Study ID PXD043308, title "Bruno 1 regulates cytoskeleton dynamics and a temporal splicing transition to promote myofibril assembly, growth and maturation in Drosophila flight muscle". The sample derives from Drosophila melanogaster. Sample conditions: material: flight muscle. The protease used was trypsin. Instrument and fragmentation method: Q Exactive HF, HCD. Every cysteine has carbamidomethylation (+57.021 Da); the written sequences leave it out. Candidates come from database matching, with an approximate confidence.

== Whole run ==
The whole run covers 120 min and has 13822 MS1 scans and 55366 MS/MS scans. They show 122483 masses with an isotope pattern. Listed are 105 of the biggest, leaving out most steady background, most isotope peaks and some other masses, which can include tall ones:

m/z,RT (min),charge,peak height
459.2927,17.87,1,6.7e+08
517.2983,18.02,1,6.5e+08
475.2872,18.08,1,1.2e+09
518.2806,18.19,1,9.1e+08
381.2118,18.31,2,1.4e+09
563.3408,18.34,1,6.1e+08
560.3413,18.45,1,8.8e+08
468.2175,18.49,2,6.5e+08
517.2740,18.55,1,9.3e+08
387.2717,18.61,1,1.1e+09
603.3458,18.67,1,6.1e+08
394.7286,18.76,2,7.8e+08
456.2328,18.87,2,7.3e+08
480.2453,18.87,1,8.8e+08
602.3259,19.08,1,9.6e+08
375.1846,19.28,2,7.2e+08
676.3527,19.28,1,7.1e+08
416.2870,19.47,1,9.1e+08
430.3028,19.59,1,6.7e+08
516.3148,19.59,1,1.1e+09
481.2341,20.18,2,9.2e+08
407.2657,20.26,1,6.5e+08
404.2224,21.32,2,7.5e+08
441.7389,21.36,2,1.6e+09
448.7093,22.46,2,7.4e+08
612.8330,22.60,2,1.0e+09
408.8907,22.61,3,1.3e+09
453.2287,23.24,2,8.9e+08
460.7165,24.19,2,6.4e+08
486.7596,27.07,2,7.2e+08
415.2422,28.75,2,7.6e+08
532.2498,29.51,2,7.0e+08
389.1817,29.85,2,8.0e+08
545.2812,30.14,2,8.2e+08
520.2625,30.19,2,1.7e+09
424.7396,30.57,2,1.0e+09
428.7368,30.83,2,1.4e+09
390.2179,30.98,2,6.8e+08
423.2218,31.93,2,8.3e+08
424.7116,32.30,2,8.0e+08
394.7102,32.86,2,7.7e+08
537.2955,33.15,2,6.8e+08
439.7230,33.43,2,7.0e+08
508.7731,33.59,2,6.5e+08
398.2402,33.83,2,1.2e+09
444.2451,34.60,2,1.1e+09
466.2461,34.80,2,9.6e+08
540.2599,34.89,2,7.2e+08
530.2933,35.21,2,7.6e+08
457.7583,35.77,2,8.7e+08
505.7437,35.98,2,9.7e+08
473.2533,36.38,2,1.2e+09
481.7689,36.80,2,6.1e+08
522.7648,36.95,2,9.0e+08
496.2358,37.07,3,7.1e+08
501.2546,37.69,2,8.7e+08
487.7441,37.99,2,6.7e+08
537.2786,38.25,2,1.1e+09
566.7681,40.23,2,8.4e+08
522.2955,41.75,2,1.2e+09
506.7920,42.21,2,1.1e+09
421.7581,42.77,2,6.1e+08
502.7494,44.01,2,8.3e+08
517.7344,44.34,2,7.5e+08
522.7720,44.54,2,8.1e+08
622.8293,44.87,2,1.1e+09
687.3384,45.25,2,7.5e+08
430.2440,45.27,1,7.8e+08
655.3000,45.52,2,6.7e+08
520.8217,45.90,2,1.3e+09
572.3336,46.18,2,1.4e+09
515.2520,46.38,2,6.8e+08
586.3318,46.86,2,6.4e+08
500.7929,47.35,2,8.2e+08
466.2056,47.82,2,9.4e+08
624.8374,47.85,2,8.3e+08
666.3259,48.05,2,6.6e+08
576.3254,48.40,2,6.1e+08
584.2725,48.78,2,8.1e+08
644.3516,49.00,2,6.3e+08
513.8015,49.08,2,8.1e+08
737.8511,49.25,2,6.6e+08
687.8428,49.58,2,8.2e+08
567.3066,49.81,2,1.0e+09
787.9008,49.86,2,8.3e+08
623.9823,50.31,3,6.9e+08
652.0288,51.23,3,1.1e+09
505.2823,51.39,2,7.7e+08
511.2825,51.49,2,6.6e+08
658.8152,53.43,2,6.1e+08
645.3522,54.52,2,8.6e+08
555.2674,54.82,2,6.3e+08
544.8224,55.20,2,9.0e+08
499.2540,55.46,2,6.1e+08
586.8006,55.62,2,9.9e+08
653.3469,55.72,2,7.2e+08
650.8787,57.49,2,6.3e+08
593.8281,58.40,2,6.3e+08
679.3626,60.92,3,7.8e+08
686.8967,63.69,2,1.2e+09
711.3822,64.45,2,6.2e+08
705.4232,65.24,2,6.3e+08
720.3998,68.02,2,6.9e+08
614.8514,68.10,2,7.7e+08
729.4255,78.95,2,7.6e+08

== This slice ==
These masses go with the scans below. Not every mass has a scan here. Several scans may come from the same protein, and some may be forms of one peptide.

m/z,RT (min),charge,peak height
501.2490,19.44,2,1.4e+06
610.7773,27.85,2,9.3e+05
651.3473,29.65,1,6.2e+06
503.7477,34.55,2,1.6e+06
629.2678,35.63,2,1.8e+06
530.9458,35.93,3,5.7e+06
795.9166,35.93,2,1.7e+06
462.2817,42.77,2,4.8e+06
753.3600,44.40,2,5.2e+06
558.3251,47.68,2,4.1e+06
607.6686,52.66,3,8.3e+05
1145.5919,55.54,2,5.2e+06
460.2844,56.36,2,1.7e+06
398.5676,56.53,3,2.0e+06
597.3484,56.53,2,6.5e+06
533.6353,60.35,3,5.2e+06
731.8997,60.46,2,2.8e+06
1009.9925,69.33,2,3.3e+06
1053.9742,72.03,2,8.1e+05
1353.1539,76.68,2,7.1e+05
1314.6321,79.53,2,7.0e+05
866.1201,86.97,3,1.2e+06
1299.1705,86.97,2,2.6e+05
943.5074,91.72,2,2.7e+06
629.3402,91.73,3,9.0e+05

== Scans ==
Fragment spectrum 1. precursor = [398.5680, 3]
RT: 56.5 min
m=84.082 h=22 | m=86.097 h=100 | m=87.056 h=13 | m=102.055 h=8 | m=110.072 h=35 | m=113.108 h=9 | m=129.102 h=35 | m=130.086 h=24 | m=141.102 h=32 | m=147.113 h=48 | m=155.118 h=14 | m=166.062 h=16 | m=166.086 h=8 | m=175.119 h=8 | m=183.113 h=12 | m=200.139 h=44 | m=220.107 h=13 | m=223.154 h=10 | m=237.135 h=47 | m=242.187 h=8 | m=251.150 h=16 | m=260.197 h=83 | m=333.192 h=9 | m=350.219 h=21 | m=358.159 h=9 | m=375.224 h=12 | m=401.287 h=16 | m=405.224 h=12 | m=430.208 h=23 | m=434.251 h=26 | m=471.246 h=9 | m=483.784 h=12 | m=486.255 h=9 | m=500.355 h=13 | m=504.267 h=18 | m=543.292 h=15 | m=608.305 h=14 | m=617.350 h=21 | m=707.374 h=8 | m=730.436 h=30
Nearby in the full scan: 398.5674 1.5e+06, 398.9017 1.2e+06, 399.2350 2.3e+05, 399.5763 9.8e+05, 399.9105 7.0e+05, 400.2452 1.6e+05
Labelled peaks: 147.113 [y1], 260.197 [y2], 375.224 [y3], 504.267 [y4], 617.350 [y5], 730.436 [y6], 434.251 [y7++], 483.784 [y8++], 129.102 [y1-H2O], 130.086 [y1-NH3], 242.187 [y2-H2O], 486.255 [y4-H2O], 87.056 [a1], 200.139 [a2], 223.154 [int HI-CO], 237.135 [int VH], 251.150 [int HI], 350.219 [int IVH], 358.159 [int LED], 471.246 [int ILED], 84.082 [K-NH3 immonium], 86.097 [L/I immonium], 102.055 [E immonium], 110.072 [H immonium]
Peptide candidates:
#1 NIVHILEDIK - 99%

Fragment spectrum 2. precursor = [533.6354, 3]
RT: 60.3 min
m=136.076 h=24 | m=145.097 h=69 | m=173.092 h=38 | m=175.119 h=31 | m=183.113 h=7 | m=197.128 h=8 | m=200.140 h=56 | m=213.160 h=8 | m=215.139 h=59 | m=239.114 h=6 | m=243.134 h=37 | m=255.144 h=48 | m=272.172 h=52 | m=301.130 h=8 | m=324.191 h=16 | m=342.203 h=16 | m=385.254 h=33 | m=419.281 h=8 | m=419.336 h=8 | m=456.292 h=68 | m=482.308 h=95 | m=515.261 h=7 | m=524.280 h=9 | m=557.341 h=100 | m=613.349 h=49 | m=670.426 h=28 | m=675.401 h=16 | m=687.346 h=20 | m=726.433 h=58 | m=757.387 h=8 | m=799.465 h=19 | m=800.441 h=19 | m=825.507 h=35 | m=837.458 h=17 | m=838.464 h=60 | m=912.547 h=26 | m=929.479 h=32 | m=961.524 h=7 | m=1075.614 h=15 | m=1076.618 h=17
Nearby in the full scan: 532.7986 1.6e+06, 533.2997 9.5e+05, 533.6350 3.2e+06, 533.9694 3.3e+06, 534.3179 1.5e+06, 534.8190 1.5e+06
Labelled peaks: 175.119 [y1], 272.172 [y2], 385.254 [y3], 456.292 [y4], 557.341 [y5], 670.426 [y6], 799.465 [y7], 912.547 [y8], 1075.614 [y9], 173.092 [b2], 524.280 [b5], 687.346 [b6], 929.479 [b8], 255.144 [y2-NH3], 145.097 [a2], 197.128 [int LT-H2O], 215.139 [int LT], 239.114 [int TH], 301.130 [int HY], 515.261 [int LTHY], 136.076 [Y immonium], 1076.618 [y9 13C]
Peptide candidates:
#1 TALTHYLEITAIPR - 99%
Looks chimeric with: ELVLMPLPR, 2+, precursor 534.32. Ions: 243.134 [b2], 342.203 [b3], 482.308 [y4], 613.349 [y5], 726.433 [y6], 825.507 [y7]

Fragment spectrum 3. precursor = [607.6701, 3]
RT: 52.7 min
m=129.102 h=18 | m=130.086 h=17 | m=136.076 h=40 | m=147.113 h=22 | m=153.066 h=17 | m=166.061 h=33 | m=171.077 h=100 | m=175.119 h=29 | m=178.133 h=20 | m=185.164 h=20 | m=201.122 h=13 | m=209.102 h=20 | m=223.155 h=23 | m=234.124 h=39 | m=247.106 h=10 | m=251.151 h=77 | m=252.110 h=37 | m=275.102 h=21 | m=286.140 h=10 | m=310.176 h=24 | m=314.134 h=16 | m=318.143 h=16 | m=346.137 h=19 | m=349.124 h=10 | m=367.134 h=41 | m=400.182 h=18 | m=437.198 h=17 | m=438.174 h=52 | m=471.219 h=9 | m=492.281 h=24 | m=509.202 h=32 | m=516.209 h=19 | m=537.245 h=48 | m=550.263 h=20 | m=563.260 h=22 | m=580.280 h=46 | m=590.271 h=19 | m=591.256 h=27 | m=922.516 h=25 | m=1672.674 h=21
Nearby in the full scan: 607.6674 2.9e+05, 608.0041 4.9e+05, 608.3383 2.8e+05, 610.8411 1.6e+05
Labelled peaks: 147.113 [y1], 310.176 [y2], 922.516 [y8], 251.151 [b2], 129.102 [y1-H2O], 130.086 [y1-NH3], 223.155 [a2], 314.134 [int PTD], 550.263 [int PTDVH], 136.076 [Y immonium]
Peptide candidates:
#1 LHPTDVHVTAVLVEYK - 90%

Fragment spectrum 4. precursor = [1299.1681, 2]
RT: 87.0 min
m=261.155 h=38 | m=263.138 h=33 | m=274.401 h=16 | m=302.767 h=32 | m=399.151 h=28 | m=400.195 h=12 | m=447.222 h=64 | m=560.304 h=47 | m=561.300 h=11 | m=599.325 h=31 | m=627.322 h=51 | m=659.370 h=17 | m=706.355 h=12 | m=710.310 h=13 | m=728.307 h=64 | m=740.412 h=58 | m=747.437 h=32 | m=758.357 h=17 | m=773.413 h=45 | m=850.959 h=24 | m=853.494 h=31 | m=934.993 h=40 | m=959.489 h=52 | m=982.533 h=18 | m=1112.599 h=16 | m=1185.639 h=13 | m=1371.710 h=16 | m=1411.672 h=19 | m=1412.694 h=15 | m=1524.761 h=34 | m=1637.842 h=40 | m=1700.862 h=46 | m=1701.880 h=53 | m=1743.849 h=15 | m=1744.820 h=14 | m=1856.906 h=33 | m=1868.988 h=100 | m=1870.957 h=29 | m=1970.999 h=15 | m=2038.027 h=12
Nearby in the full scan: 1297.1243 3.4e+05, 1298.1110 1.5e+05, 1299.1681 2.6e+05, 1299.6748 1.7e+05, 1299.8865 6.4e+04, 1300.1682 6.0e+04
Labelled peaks: 261.155 [y2], 447.222 [y4], 560.304 [y5], 659.370 [y6], 773.413 [y7], 959.489 [y8], 1185.639 [y10], 1371.710 [y12], 1743.849 [y15], 1856.906 [y16], 263.138 [b2], 627.322 [b5], 740.412 [b6], 853.494 [b7], 982.533 [b8], 1411.672 [b12], 706.355 [b12++], 1524.761 [b13], 1637.842 [b14], 599.325 [a5], 400.195 [int WNV]
Peptide candidates:
#1 VYVQHLLEQDADLIWNVIGENK selected as M+1 - 99%

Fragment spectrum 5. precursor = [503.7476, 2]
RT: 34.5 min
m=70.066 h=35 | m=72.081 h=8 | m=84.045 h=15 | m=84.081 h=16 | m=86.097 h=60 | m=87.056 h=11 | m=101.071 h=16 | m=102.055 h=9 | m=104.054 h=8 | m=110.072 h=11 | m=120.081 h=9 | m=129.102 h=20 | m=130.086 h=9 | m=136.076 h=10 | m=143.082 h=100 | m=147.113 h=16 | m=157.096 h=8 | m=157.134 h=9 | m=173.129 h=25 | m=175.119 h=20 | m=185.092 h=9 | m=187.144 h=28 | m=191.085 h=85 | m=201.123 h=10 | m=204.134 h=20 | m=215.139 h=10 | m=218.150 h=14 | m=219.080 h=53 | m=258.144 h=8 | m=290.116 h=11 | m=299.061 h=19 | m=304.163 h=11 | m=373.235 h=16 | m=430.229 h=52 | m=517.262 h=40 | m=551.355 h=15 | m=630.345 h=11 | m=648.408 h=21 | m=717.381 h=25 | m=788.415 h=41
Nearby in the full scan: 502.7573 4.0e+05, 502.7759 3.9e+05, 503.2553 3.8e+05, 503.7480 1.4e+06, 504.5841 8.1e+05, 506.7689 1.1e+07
Labelled peaks: 147.113 [y1], 204.134 [y2], 430.229 [y4], 517.262 [y5], 630.345 [y6], 717.381 [y7], 788.415 [y8], 219.080 [b2], 290.116 [b3], 129.102 [y1-H2O], 130.086 [y1-NH3], 191.085 [a2], 157.096 [int SP-CO], 173.129 [int SI-CO], 185.092 [int SP], 201.123 [int SI], 70.066 [P immonium], 84.045 [E-H2O immonium], 84.081 [K-NH3 immonium], 86.097 [L/I immonium], 102.055 [E immonium], 104.054 [M immonium]
Peptide candidates:
#1 SMASISPEGK - 99%

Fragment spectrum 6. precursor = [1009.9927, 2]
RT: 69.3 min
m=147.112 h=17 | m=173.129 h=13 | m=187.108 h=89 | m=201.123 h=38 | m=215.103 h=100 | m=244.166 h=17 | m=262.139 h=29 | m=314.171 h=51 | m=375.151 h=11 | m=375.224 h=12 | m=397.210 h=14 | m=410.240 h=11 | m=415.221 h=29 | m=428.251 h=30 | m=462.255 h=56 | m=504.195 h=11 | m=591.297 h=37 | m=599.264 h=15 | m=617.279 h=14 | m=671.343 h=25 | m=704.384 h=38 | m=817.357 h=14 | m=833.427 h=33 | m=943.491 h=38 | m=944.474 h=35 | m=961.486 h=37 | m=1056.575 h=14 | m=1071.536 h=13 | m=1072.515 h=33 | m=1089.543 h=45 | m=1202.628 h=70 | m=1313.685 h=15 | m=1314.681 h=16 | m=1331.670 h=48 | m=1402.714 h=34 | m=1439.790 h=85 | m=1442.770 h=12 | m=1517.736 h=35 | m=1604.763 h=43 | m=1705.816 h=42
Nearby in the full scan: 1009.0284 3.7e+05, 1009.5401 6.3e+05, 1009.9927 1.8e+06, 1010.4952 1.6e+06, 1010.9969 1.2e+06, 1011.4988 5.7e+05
Labelled peaks: 147.112 [y1], 262.139 [y2], 375.224 [y3], 462.255 [y4], 591.297 [y5], 704.384 [y6], 833.427 [y7], 961.486 [y8], 1089.543 [y9], 1202.628 [y10], 1331.670 [y11], 1402.714 [y12], 1517.736 [y13], 1604.763 [y14], 1705.816 [y15], 215.103 [b2], 314.171 [b3], 415.221 [b4], 617.279 [b6], 817.357 [b8], 1071.536 [y9-H2O], 1072.515 [y9-NH3], 397.210 [b4-H2O], 599.264 [b6-H2O], 187.108 [a2], 173.129 [int VT-CO], 201.123 [int VT], 375.151 [int TSDA]
Peptide candidates:
#1 DVVTSDAELQQELESLDK - 99%

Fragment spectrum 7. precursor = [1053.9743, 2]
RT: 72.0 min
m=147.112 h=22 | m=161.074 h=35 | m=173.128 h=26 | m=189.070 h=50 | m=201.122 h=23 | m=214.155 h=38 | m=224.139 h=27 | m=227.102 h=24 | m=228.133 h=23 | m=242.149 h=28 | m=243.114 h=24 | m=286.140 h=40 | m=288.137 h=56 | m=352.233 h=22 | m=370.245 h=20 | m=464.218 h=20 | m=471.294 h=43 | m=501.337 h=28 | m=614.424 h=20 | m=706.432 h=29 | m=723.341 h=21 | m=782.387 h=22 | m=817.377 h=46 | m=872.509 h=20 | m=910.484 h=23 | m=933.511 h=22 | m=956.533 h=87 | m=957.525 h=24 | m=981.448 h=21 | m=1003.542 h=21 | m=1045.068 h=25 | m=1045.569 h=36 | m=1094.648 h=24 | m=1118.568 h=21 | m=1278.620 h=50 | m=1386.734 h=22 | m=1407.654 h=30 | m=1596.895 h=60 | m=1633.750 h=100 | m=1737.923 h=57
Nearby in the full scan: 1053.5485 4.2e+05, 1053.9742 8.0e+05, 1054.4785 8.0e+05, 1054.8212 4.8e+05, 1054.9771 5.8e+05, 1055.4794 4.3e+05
Labelled peaks: 147.112 [y1], 501.337 [y4], 614.424 [y5], 872.509 [y7], 1003.542 [y8], 1118.568 [y9], 1278.620 [y10], 1407.654 [y11], 1633.750 [y13], 817.377 [y13++], 189.070 [b2], 288.137 [b3], 370.245 [y3-H2O], 161.074 [a2], 286.140 [int VAD]
Peptide candidates:
#1 GMVADPEECDMEELLQLK - 99%

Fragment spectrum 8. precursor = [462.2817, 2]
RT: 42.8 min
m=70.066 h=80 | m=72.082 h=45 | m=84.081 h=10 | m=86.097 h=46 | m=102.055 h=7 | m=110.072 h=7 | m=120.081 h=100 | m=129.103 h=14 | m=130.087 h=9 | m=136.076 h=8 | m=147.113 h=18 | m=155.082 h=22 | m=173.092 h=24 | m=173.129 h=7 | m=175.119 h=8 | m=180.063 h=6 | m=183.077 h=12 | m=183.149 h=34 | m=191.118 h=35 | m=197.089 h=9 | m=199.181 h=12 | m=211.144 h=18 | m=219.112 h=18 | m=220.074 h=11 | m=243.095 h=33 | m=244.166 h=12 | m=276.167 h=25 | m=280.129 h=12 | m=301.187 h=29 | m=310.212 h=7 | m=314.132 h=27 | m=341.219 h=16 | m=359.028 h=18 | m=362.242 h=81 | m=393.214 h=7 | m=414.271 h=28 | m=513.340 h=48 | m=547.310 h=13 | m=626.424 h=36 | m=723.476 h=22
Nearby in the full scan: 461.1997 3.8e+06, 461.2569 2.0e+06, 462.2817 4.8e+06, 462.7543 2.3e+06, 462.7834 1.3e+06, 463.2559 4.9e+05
Labelled peaks: 147.113 [y1], 244.166 [y2], 301.187 [y3], 414.271 [y4], 513.340 [y5], 626.424 [y6], 723.476 [y7], 362.242 [y7++], 129.103 [y1-H2O], 130.087 [y1-NH3], 183.077 [b2-H2O], 280.129 [b3-H2O], 393.214 [b4-H2O], 102.055 [a1], 173.092 [a2], 155.082 [int GP], 183.149 [int PL-CO], 211.144 [int PL], 310.212 [int PLV], 70.066 [P immonium], 72.082 [V immonium], 84.081 [K-NH3 immonium], 86.097 [L/I immonium]
Peptide candidates:
#1 EAPLVLGPK - 99%

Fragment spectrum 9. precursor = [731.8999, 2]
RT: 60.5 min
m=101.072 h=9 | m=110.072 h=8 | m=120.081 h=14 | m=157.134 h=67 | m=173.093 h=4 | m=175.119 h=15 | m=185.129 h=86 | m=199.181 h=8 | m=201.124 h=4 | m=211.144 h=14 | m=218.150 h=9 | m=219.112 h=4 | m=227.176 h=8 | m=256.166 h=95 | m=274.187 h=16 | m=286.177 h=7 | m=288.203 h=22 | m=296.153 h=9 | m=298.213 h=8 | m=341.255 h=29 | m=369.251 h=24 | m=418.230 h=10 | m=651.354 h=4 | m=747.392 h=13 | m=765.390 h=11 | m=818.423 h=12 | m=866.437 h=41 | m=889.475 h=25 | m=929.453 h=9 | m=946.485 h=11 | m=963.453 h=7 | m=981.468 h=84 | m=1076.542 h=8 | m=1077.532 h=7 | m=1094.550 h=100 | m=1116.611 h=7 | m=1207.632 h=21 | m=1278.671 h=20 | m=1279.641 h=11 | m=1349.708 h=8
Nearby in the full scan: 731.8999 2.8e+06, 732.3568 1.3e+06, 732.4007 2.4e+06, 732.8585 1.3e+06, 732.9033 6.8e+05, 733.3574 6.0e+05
Labelled peaks: 175.119 [y1], 274.187 [y2], 651.354 [y5], 765.390 [y6], 866.437 [y7], 981.468 [y8], 1094.550 [y9], 1207.632 [y10], 1278.671 [y11], 1349.708 [y12], 185.129 [b2], 256.166 [b3], 369.251 [b4], 963.453 [y8-H2O], 1076.542 [y9-H2O], 1077.532 [y9-NH3], 157.134 [a2], 341.255 [a4], 199.181 [int IL-CO], 227.176 [int IL], 298.213 [int AIL], 120.081 [F immonium]
Peptide candidates:
#1 IAAILDTNTFEVR - 99%
Looks chimeric with: ALDSMQASLEAEAK, 2+, precursor 732.36. Ions: 218.150 [y2], 418.230 [y4], 747.392 [y7], 818.423 [y8], 946.485 [y9]

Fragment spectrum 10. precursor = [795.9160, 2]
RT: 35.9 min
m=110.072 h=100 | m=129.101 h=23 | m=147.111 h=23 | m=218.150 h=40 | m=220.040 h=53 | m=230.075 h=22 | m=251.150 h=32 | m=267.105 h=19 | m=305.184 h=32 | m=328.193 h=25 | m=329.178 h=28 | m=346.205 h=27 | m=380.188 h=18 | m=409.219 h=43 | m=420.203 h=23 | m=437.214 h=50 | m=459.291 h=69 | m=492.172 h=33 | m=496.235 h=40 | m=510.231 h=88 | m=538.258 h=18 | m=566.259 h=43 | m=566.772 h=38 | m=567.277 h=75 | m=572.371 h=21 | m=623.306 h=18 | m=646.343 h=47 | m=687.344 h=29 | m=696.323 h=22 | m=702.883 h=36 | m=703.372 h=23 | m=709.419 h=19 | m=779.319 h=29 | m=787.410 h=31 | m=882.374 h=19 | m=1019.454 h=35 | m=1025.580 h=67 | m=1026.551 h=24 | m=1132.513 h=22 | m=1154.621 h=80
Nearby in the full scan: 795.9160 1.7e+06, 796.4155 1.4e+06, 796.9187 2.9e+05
Labelled peaks: 147.111 [y1], 218.150 [y2], 346.205 [y3], 459.291 [y4], 572.371 [y5], 1025.580 [y9], 1154.621 [y10], 646.343 [y11++], 702.883 [y12++], 437.214 [b4], 566.259 [b5], 1019.454 [b9], 510.231 [b9++], 566.772 [b10++], 623.306 [b11++], 687.344 [b12++], 129.101 [y1-H2O], 329.178 [y3-NH3], 409.219 [a4], 538.258 [a5], 787.410 [parent-NH3++], 251.150 [int LH], 110.072 [H immonium]
Peptide candidates:
#1 ADLHETNTHILQAK - 99%

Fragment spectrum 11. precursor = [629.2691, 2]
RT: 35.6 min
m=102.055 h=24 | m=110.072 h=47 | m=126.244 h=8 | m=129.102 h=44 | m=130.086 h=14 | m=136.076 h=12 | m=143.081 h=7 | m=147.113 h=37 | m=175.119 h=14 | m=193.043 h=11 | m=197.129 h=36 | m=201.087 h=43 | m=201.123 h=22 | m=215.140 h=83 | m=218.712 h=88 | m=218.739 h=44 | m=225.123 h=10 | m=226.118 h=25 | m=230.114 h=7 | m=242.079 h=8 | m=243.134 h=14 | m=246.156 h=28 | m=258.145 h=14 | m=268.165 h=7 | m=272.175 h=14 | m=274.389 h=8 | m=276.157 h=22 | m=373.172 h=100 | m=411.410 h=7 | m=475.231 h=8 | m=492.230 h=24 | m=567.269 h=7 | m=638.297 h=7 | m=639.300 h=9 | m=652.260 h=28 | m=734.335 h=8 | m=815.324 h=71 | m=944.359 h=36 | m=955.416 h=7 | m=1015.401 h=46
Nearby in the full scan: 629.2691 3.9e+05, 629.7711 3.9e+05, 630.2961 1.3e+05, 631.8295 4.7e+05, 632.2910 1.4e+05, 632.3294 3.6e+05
Labelled peaks: 147.113 [y1], 276.157 [y2], 492.230 [y4], 652.260 [y5], 815.324 [y6], 944.359 [y7], 1015.401 [y8], 243.134 [b2], 129.102 [y1-H2O], 130.086 [y1-NH3], 258.145 [y2-H2O], 373.172 [y3-H2O], 225.123 [b2-H2O], 102.055 [a1], 215.140 [a2], 201.087 [int AE], 136.076 [Y immonium]
Peptide candidates:
#1 ELAEYCTDEK - 99%

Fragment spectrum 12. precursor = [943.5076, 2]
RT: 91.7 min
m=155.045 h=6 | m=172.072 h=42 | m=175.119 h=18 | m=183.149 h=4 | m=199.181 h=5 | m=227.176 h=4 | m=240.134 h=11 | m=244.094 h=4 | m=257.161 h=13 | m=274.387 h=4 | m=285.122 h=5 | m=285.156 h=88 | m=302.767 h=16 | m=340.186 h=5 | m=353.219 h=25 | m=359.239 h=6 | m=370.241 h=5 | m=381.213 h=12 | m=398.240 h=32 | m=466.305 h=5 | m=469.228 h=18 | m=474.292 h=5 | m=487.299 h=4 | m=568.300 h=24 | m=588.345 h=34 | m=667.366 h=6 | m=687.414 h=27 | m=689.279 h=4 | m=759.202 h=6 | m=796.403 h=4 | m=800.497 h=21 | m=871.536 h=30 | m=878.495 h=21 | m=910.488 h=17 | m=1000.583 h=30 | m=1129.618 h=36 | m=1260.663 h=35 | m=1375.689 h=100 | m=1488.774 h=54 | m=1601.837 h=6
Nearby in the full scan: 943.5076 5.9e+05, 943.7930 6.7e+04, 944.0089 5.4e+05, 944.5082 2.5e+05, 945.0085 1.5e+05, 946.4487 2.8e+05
Labelled peaks: 175.119 [y1], 359.239 [y3], 487.299 [y4], 588.345 [y5], 687.414 [y6], 800.497 [y7], 871.536 [y8], 1000.583 [y9], 1129.618 [y10], 1260.663 [y11], 1375.689 [y12], 1488.774 [y13], 172.072 [b2], 285.156 [b3], 398.240 [b4], 155.045 [b2-NH3], 381.213 [b4-NH3], 257.161 [a3], 199.181 [int LL-CO], 227.176 [int LL]
Peptide candidates:
#1 GNLLIDMEEALVTQALR - 99%

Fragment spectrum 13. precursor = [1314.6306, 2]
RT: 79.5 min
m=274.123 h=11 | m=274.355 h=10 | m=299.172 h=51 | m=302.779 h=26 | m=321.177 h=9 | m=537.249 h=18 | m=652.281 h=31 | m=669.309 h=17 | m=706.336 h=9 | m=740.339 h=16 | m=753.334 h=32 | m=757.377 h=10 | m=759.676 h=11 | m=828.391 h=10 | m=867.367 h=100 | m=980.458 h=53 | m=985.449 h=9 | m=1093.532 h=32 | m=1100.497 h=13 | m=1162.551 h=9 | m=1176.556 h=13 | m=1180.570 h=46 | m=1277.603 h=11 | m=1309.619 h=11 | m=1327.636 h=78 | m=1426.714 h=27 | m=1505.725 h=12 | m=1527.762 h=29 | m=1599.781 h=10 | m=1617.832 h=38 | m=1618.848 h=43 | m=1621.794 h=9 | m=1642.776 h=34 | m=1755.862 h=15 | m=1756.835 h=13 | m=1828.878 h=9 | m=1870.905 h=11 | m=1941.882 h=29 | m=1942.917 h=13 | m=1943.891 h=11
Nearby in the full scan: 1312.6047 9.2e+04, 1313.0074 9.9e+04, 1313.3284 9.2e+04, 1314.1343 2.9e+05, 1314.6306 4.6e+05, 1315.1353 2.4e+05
Labelled peaks: 321.177 [y3], 537.249 [y5], 652.281 [y6], 753.334 [y7], 867.367 [y8], 980.458 [y9], 1093.532 [y10], 1180.570 [y11], 1327.636 [y12], 1426.714 [y13], 1527.762 [y14], 1642.776 [y15], 1755.862 [y16], 1870.905 [y17], 299.172 [b3], 757.377 [b7], 1100.497 [b10], 1162.551 [y11-H2O], 1309.619 [y12-H2O], 669.309 [b6-NH3], 740.339 [b7-NH3], 274.123 [int LC]
Peptide candidates:
#1 LGQLCNADLDTVFSLINTDTDSSK selected as M+1 - 99%

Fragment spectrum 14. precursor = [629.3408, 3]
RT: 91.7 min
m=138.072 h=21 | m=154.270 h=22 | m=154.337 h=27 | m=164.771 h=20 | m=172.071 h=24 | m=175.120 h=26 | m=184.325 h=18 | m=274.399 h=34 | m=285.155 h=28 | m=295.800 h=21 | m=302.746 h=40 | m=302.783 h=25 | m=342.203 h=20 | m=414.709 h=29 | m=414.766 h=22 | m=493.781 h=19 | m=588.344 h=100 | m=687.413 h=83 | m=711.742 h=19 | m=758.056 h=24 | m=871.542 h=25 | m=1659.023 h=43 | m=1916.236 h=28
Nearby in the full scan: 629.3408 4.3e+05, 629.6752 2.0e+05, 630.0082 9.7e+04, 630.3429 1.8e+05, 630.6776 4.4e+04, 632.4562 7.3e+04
The same neutral mass as scan 12, in a different charge state and at about the same time. Recurring here: scan 12's b2, b3, y1, y5, y6 and y8.
Labelled peaks: 175.120 [y1], 588.344 [y5], 687.413 [y6], 871.542 [y8], 172.071 [b2], 285.155 [b3], 342.203 [int LID]
Peptide candidates:
#1 GNLLIDMEEALVTQALR - 90%

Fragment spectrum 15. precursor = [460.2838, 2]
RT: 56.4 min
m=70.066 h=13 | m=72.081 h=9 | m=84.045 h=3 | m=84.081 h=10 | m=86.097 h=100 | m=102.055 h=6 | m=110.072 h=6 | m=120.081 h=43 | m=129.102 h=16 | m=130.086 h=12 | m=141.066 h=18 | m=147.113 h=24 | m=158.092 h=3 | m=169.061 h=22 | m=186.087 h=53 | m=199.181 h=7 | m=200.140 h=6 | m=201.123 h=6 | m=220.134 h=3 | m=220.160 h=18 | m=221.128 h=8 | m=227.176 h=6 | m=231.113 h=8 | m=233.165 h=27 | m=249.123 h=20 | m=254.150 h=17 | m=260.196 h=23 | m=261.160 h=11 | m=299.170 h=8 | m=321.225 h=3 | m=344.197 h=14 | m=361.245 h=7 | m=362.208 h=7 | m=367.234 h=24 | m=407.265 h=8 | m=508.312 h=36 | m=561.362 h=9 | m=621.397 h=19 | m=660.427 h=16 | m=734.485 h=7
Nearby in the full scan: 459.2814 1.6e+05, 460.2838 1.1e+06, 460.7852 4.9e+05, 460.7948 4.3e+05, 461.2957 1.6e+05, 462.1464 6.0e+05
Labelled peaks: 147.113 [y1], 260.196 [y2], 407.265 [y3], 508.312 [y4], 621.397 [y5], 734.485 [y6], 186.087 [b2], 299.170 [b3], 129.102 [y1-H2O], 130.086 [y1-NH3], 169.061 [b2-NH3], 158.092 [a2], 199.181 [int LI-CO], 221.128 [int TF-CO], 227.176 [int LI], 231.113 [int TF-H2O], 233.165 [int FI-CO], 249.123 [int TF], 261.160 [int FI], 344.197 [int ITF-H2O], 362.208 [int ITF], 84.081 [K-NH3 immonium], 86.097 [L/I immonium], 120.081 [F immonium]
Peptide candidates:
#1 ANLITFIK - 99%

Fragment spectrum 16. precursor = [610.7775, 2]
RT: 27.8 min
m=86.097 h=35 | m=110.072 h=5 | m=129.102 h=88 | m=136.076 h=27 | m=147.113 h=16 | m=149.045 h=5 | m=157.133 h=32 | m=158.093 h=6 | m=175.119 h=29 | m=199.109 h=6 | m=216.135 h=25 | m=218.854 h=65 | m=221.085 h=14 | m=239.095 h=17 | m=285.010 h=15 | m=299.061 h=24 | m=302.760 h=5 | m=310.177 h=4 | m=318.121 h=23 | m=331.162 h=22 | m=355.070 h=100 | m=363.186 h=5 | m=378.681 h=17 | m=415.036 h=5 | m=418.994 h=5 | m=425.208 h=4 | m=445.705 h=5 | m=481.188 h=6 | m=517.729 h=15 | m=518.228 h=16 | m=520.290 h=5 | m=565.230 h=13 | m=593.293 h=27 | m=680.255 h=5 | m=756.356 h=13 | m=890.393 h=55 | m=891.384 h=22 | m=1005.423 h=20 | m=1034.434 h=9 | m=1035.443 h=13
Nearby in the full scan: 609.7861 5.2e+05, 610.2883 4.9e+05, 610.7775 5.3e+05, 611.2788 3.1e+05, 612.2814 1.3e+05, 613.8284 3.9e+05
Labelled peaks: 147.113 [y1], 565.230 [y4], 680.255 [y5], 890.393 [y7], 445.705 [y7++], 1005.423 [y8], 216.135 [b2], 331.162 [b3], 129.102 [y1-H2O], 199.109 [b2-NH3], 86.097 [L/I immonium]
Peptide candidates:
#1 SKDPLDCEEK - 99%

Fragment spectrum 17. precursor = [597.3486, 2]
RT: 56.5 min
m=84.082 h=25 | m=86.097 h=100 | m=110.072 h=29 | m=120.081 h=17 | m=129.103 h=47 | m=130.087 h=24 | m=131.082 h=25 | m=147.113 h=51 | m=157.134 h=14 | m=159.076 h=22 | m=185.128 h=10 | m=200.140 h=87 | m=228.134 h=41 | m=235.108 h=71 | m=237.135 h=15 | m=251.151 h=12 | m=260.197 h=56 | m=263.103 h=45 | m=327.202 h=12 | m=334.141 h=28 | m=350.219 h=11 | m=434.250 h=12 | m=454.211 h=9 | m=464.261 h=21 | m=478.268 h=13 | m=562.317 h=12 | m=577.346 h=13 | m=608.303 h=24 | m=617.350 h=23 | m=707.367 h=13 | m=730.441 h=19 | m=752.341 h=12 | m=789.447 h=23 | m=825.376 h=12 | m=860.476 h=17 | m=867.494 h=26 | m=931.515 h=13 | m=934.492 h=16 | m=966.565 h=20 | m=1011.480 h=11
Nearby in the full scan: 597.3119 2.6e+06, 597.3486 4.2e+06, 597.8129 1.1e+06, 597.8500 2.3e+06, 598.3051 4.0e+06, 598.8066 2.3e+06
The same neutral mass as scan 1, at another charge and at about the same time. Recurring here: that scan's y1, y2, y5, y6 and y7++.
Labelled peaks: 147.113 [y1], 260.197 [y2], 617.350 [y5], 730.441 [y6], 867.494 [y7], 434.250 [y7++], 966.565 [y8], 228.134 [b2], 327.202 [b3], 464.261 [b4], 577.346 [b5], 934.492 [b8], 129.103 [y1-H2O], 130.087 [y1-NH3], 200.140 [a2], 237.135 [int VH], 251.151 [int HI], 350.219 [int IVH], 84.082 [K-NH3 immonium], 86.097 [L/I immonium], 110.072 [H immonium]
Peptide candidates:
#1 NIVHILEDIK - 99%
Looks chimeric with: DFAAGGISAAVSK, 2+, precursor 597.31. Ions: 263.103 [b2], 334.141 [b3], 562.317 [y6], 789.447 [y9], 931.515 [y11]

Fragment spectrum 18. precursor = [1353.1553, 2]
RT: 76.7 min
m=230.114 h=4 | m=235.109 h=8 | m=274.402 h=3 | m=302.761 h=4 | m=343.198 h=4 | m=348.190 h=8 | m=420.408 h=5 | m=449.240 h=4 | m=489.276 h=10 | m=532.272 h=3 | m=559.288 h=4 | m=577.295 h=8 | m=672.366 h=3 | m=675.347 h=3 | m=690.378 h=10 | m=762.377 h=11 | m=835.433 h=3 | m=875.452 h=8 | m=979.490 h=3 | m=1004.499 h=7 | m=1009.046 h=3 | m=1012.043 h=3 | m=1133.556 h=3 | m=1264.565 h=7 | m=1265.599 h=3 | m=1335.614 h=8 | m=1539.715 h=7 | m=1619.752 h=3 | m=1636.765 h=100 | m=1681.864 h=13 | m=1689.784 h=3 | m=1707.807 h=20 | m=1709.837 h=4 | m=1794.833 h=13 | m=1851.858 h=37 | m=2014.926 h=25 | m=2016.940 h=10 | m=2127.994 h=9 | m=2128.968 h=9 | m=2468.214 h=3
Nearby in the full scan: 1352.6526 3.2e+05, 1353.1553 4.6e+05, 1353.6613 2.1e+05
Labelled peaks: 489.276 [y4], 675.347 [y6], 762.377 [y7], 875.452 [y8], 1004.499 [y9], 1133.556 [y10], 1264.565 [y11], 1335.614 [y12], 1539.715 [y14], 1636.765 [y15], 1707.807 [y16], 1794.833 [y17], 1851.858 [y18], 2014.926 [y19], 2127.994 [y20], 235.109 [b2], 348.190 [b3], 449.240 [b4], 577.295 [b5], 690.378 [b6], 1619.752 [y15-NH3], 1689.784 [y16-H2O], 559.288 [b5-H2O], 672.366 [b6-H2O], 835.433 [b7-H2O], 979.490 [b9-H2O], 230.114 [int TQ], 343.198 [int LTQ]
Peptide candidates:
#1 YALTQLYGSAPGFAMEELSGESLNR selected as M+1 - 99%

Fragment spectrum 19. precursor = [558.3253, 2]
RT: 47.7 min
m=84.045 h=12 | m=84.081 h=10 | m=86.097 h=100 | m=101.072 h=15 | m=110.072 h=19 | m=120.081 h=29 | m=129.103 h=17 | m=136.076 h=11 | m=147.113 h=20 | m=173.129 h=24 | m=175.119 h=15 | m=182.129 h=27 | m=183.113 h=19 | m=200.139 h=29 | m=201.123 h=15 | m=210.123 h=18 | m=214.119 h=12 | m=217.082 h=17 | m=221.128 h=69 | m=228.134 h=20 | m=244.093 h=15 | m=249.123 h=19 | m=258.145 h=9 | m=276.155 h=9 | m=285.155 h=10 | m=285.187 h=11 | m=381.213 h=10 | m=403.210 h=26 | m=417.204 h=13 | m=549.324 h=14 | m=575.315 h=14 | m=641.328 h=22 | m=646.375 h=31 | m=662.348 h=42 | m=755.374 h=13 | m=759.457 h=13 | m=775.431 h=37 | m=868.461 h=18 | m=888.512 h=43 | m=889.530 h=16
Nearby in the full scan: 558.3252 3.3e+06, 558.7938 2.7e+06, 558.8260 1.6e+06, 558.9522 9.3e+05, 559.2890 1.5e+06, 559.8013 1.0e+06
Labelled peaks: 175.119 [y1], 575.315 [y5], 662.348 [y6], 775.431 [y7], 888.512 [y8], 228.134 [b2], 210.123 [b2-H2O], 101.072 [a1], 200.139 [a2], 549.324 [parent-H2O++], 84.045 [E-H2O immonium], 86.097 [L/I immonium]
Peptide candidates:
#1 QVILSSALER - 99%

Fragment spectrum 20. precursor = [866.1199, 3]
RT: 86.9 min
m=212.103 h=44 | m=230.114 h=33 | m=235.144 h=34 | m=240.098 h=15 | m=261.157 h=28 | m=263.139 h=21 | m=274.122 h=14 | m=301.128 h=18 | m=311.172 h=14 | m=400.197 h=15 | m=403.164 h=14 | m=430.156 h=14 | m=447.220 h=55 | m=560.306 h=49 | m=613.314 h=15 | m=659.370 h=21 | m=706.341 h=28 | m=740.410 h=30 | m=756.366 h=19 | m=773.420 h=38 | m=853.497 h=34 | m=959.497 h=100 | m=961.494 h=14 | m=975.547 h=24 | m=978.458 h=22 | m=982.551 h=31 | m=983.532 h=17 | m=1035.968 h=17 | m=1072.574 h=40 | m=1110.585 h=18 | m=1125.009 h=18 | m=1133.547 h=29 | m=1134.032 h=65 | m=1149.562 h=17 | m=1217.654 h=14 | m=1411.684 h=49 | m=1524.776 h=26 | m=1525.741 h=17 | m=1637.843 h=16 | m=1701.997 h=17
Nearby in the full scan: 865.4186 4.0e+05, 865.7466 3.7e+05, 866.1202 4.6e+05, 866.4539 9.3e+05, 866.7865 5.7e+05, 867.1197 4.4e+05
Labelled peaks: 261.157 [y2], 447.220 [y4], 560.306 [y5], 659.370 [y6], 773.420 [y7], 959.497 [y8], 1072.574 [y9], 263.139 [b2], 740.410 [b6], 853.497 [b7], 982.551 [b8], 1110.585 [b9], 613.314 [b10++], 1411.684 [b12], 706.341 [b12++], 1524.776 [b13], 1637.843 [b14], 235.144 [a2], 301.128 [int WN], 400.197 [int WNV], 430.156 [int QDAD]
Peptide candidates:
#1 VYVQHLLEQDADLIWNVIGENK - 99%

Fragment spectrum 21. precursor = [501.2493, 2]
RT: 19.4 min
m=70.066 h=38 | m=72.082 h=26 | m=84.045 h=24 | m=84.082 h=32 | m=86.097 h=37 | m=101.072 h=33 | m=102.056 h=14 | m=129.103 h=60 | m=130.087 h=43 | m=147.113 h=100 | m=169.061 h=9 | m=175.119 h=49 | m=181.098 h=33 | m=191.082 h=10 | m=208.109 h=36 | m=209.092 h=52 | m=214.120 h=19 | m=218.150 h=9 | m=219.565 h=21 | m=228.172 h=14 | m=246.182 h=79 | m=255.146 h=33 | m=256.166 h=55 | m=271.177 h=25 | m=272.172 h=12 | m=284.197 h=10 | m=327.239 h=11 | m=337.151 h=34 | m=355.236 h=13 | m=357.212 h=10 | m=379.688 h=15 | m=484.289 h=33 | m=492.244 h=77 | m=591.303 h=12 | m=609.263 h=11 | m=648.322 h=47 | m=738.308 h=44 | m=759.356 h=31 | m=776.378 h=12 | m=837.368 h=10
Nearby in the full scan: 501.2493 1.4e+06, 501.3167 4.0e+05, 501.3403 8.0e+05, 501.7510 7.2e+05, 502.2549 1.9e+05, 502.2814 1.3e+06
Labelled peaks: 147.113 [y1], 246.182 [y2], 591.303 [y5], 648.322 [y6], 776.378 [y7], 129.103 [y1-H2O], 130.087 [y1-NH3], 228.172 [y2-H2O], 357.212 [y3-H2O], 759.356 [y7-NH3], 379.688 [y7-H2O++], 208.109 [b2-H2O], 209.092 [b2-NH3], 337.151 [b3-NH3], 609.263 [b6-H2O], 738.308 [b7-H2O], 837.368 [b8-H2O], 101.072 [a1], 492.244 [parent-H2O++], 70.066 [P immonium], 72.082 [V immonium], 84.045 [E-H2O immonium], 84.082 [K-NH3 immonium], 102.056 [E immonium]
Peptide candidates:
#1 QPQGSEEVK - 99%

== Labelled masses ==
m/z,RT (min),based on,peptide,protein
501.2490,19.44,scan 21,QPQGSEEVK,Cpr
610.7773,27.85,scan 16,SKDPLDCEEK,SmydA-2
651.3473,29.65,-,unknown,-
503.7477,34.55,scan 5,SMASISPEGK,Cpr
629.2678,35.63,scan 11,ELAEYCTDEK,Cpr
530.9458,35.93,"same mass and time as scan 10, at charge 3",ADLHETNTHILQAK,SmydA-2
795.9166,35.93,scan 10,ADLHETNTHILQAK,SmydA-2
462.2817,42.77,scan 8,EAPLVLGPK,SmydA-2
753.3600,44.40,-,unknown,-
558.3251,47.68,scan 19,QVILSSALER,SmydA-2
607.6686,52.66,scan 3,LHPTDVHVTAVLVEYK,Cpr
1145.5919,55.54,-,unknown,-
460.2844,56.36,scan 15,ANLITFIK,SmydA-2
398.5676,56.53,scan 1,NIVHILEDIK,Cpr
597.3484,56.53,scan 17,NIVHILEDIK,Cpr
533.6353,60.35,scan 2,TALTHYLEITAIPR,Cpr
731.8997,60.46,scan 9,IAAILDTNTFEVR,SmydA-2
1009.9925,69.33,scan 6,DVVTSDAELQQELESLDK,SmydA-2
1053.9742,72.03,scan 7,GMVADPEECDMEELLQLK,Cpr
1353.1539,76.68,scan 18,YALTQLYGSAPGFAMEELSGESLNR selected as M+1,SmydA-2
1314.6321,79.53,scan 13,LGQLCNADLDTVFSLINTDTDSSK selected as M+1,Cpr
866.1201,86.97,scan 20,VYVQHLLEQDADLIWNVIGENK,Cpr
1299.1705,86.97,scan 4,VYVQHLLEQDADLIWNVIGENK selected as M+1,Cpr
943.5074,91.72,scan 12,GNLLIDMEEALVTQALR,SmydA-2
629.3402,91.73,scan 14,GNLLIDMEEALVTQALR,SmydA-2

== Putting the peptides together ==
- Scans 1, 2, 3, 4, 5, 7, 11, 13, 17, 20 and 21: 9 peptides of NADPH--cytochrome P450 reductase (Cpr, Q27597). These scans cover residues 113-130, 338-361, 373-386, 392-401, 408-417, 430-439, 468-483, 502-510 and 604-625 of its 679 residues.
- Scans 6, 8, 9, 10, 12, 14, 15, 16, 18 and 19: 9 peptides of SET and MYND domain containing, arthropod-specific, member 2 (SmydA-2, Q9VVV8). These scans cover residues 76-84, 202-209, 225-237, 366-383, 398-436, 460-486 and 515-524 of its 530 residues.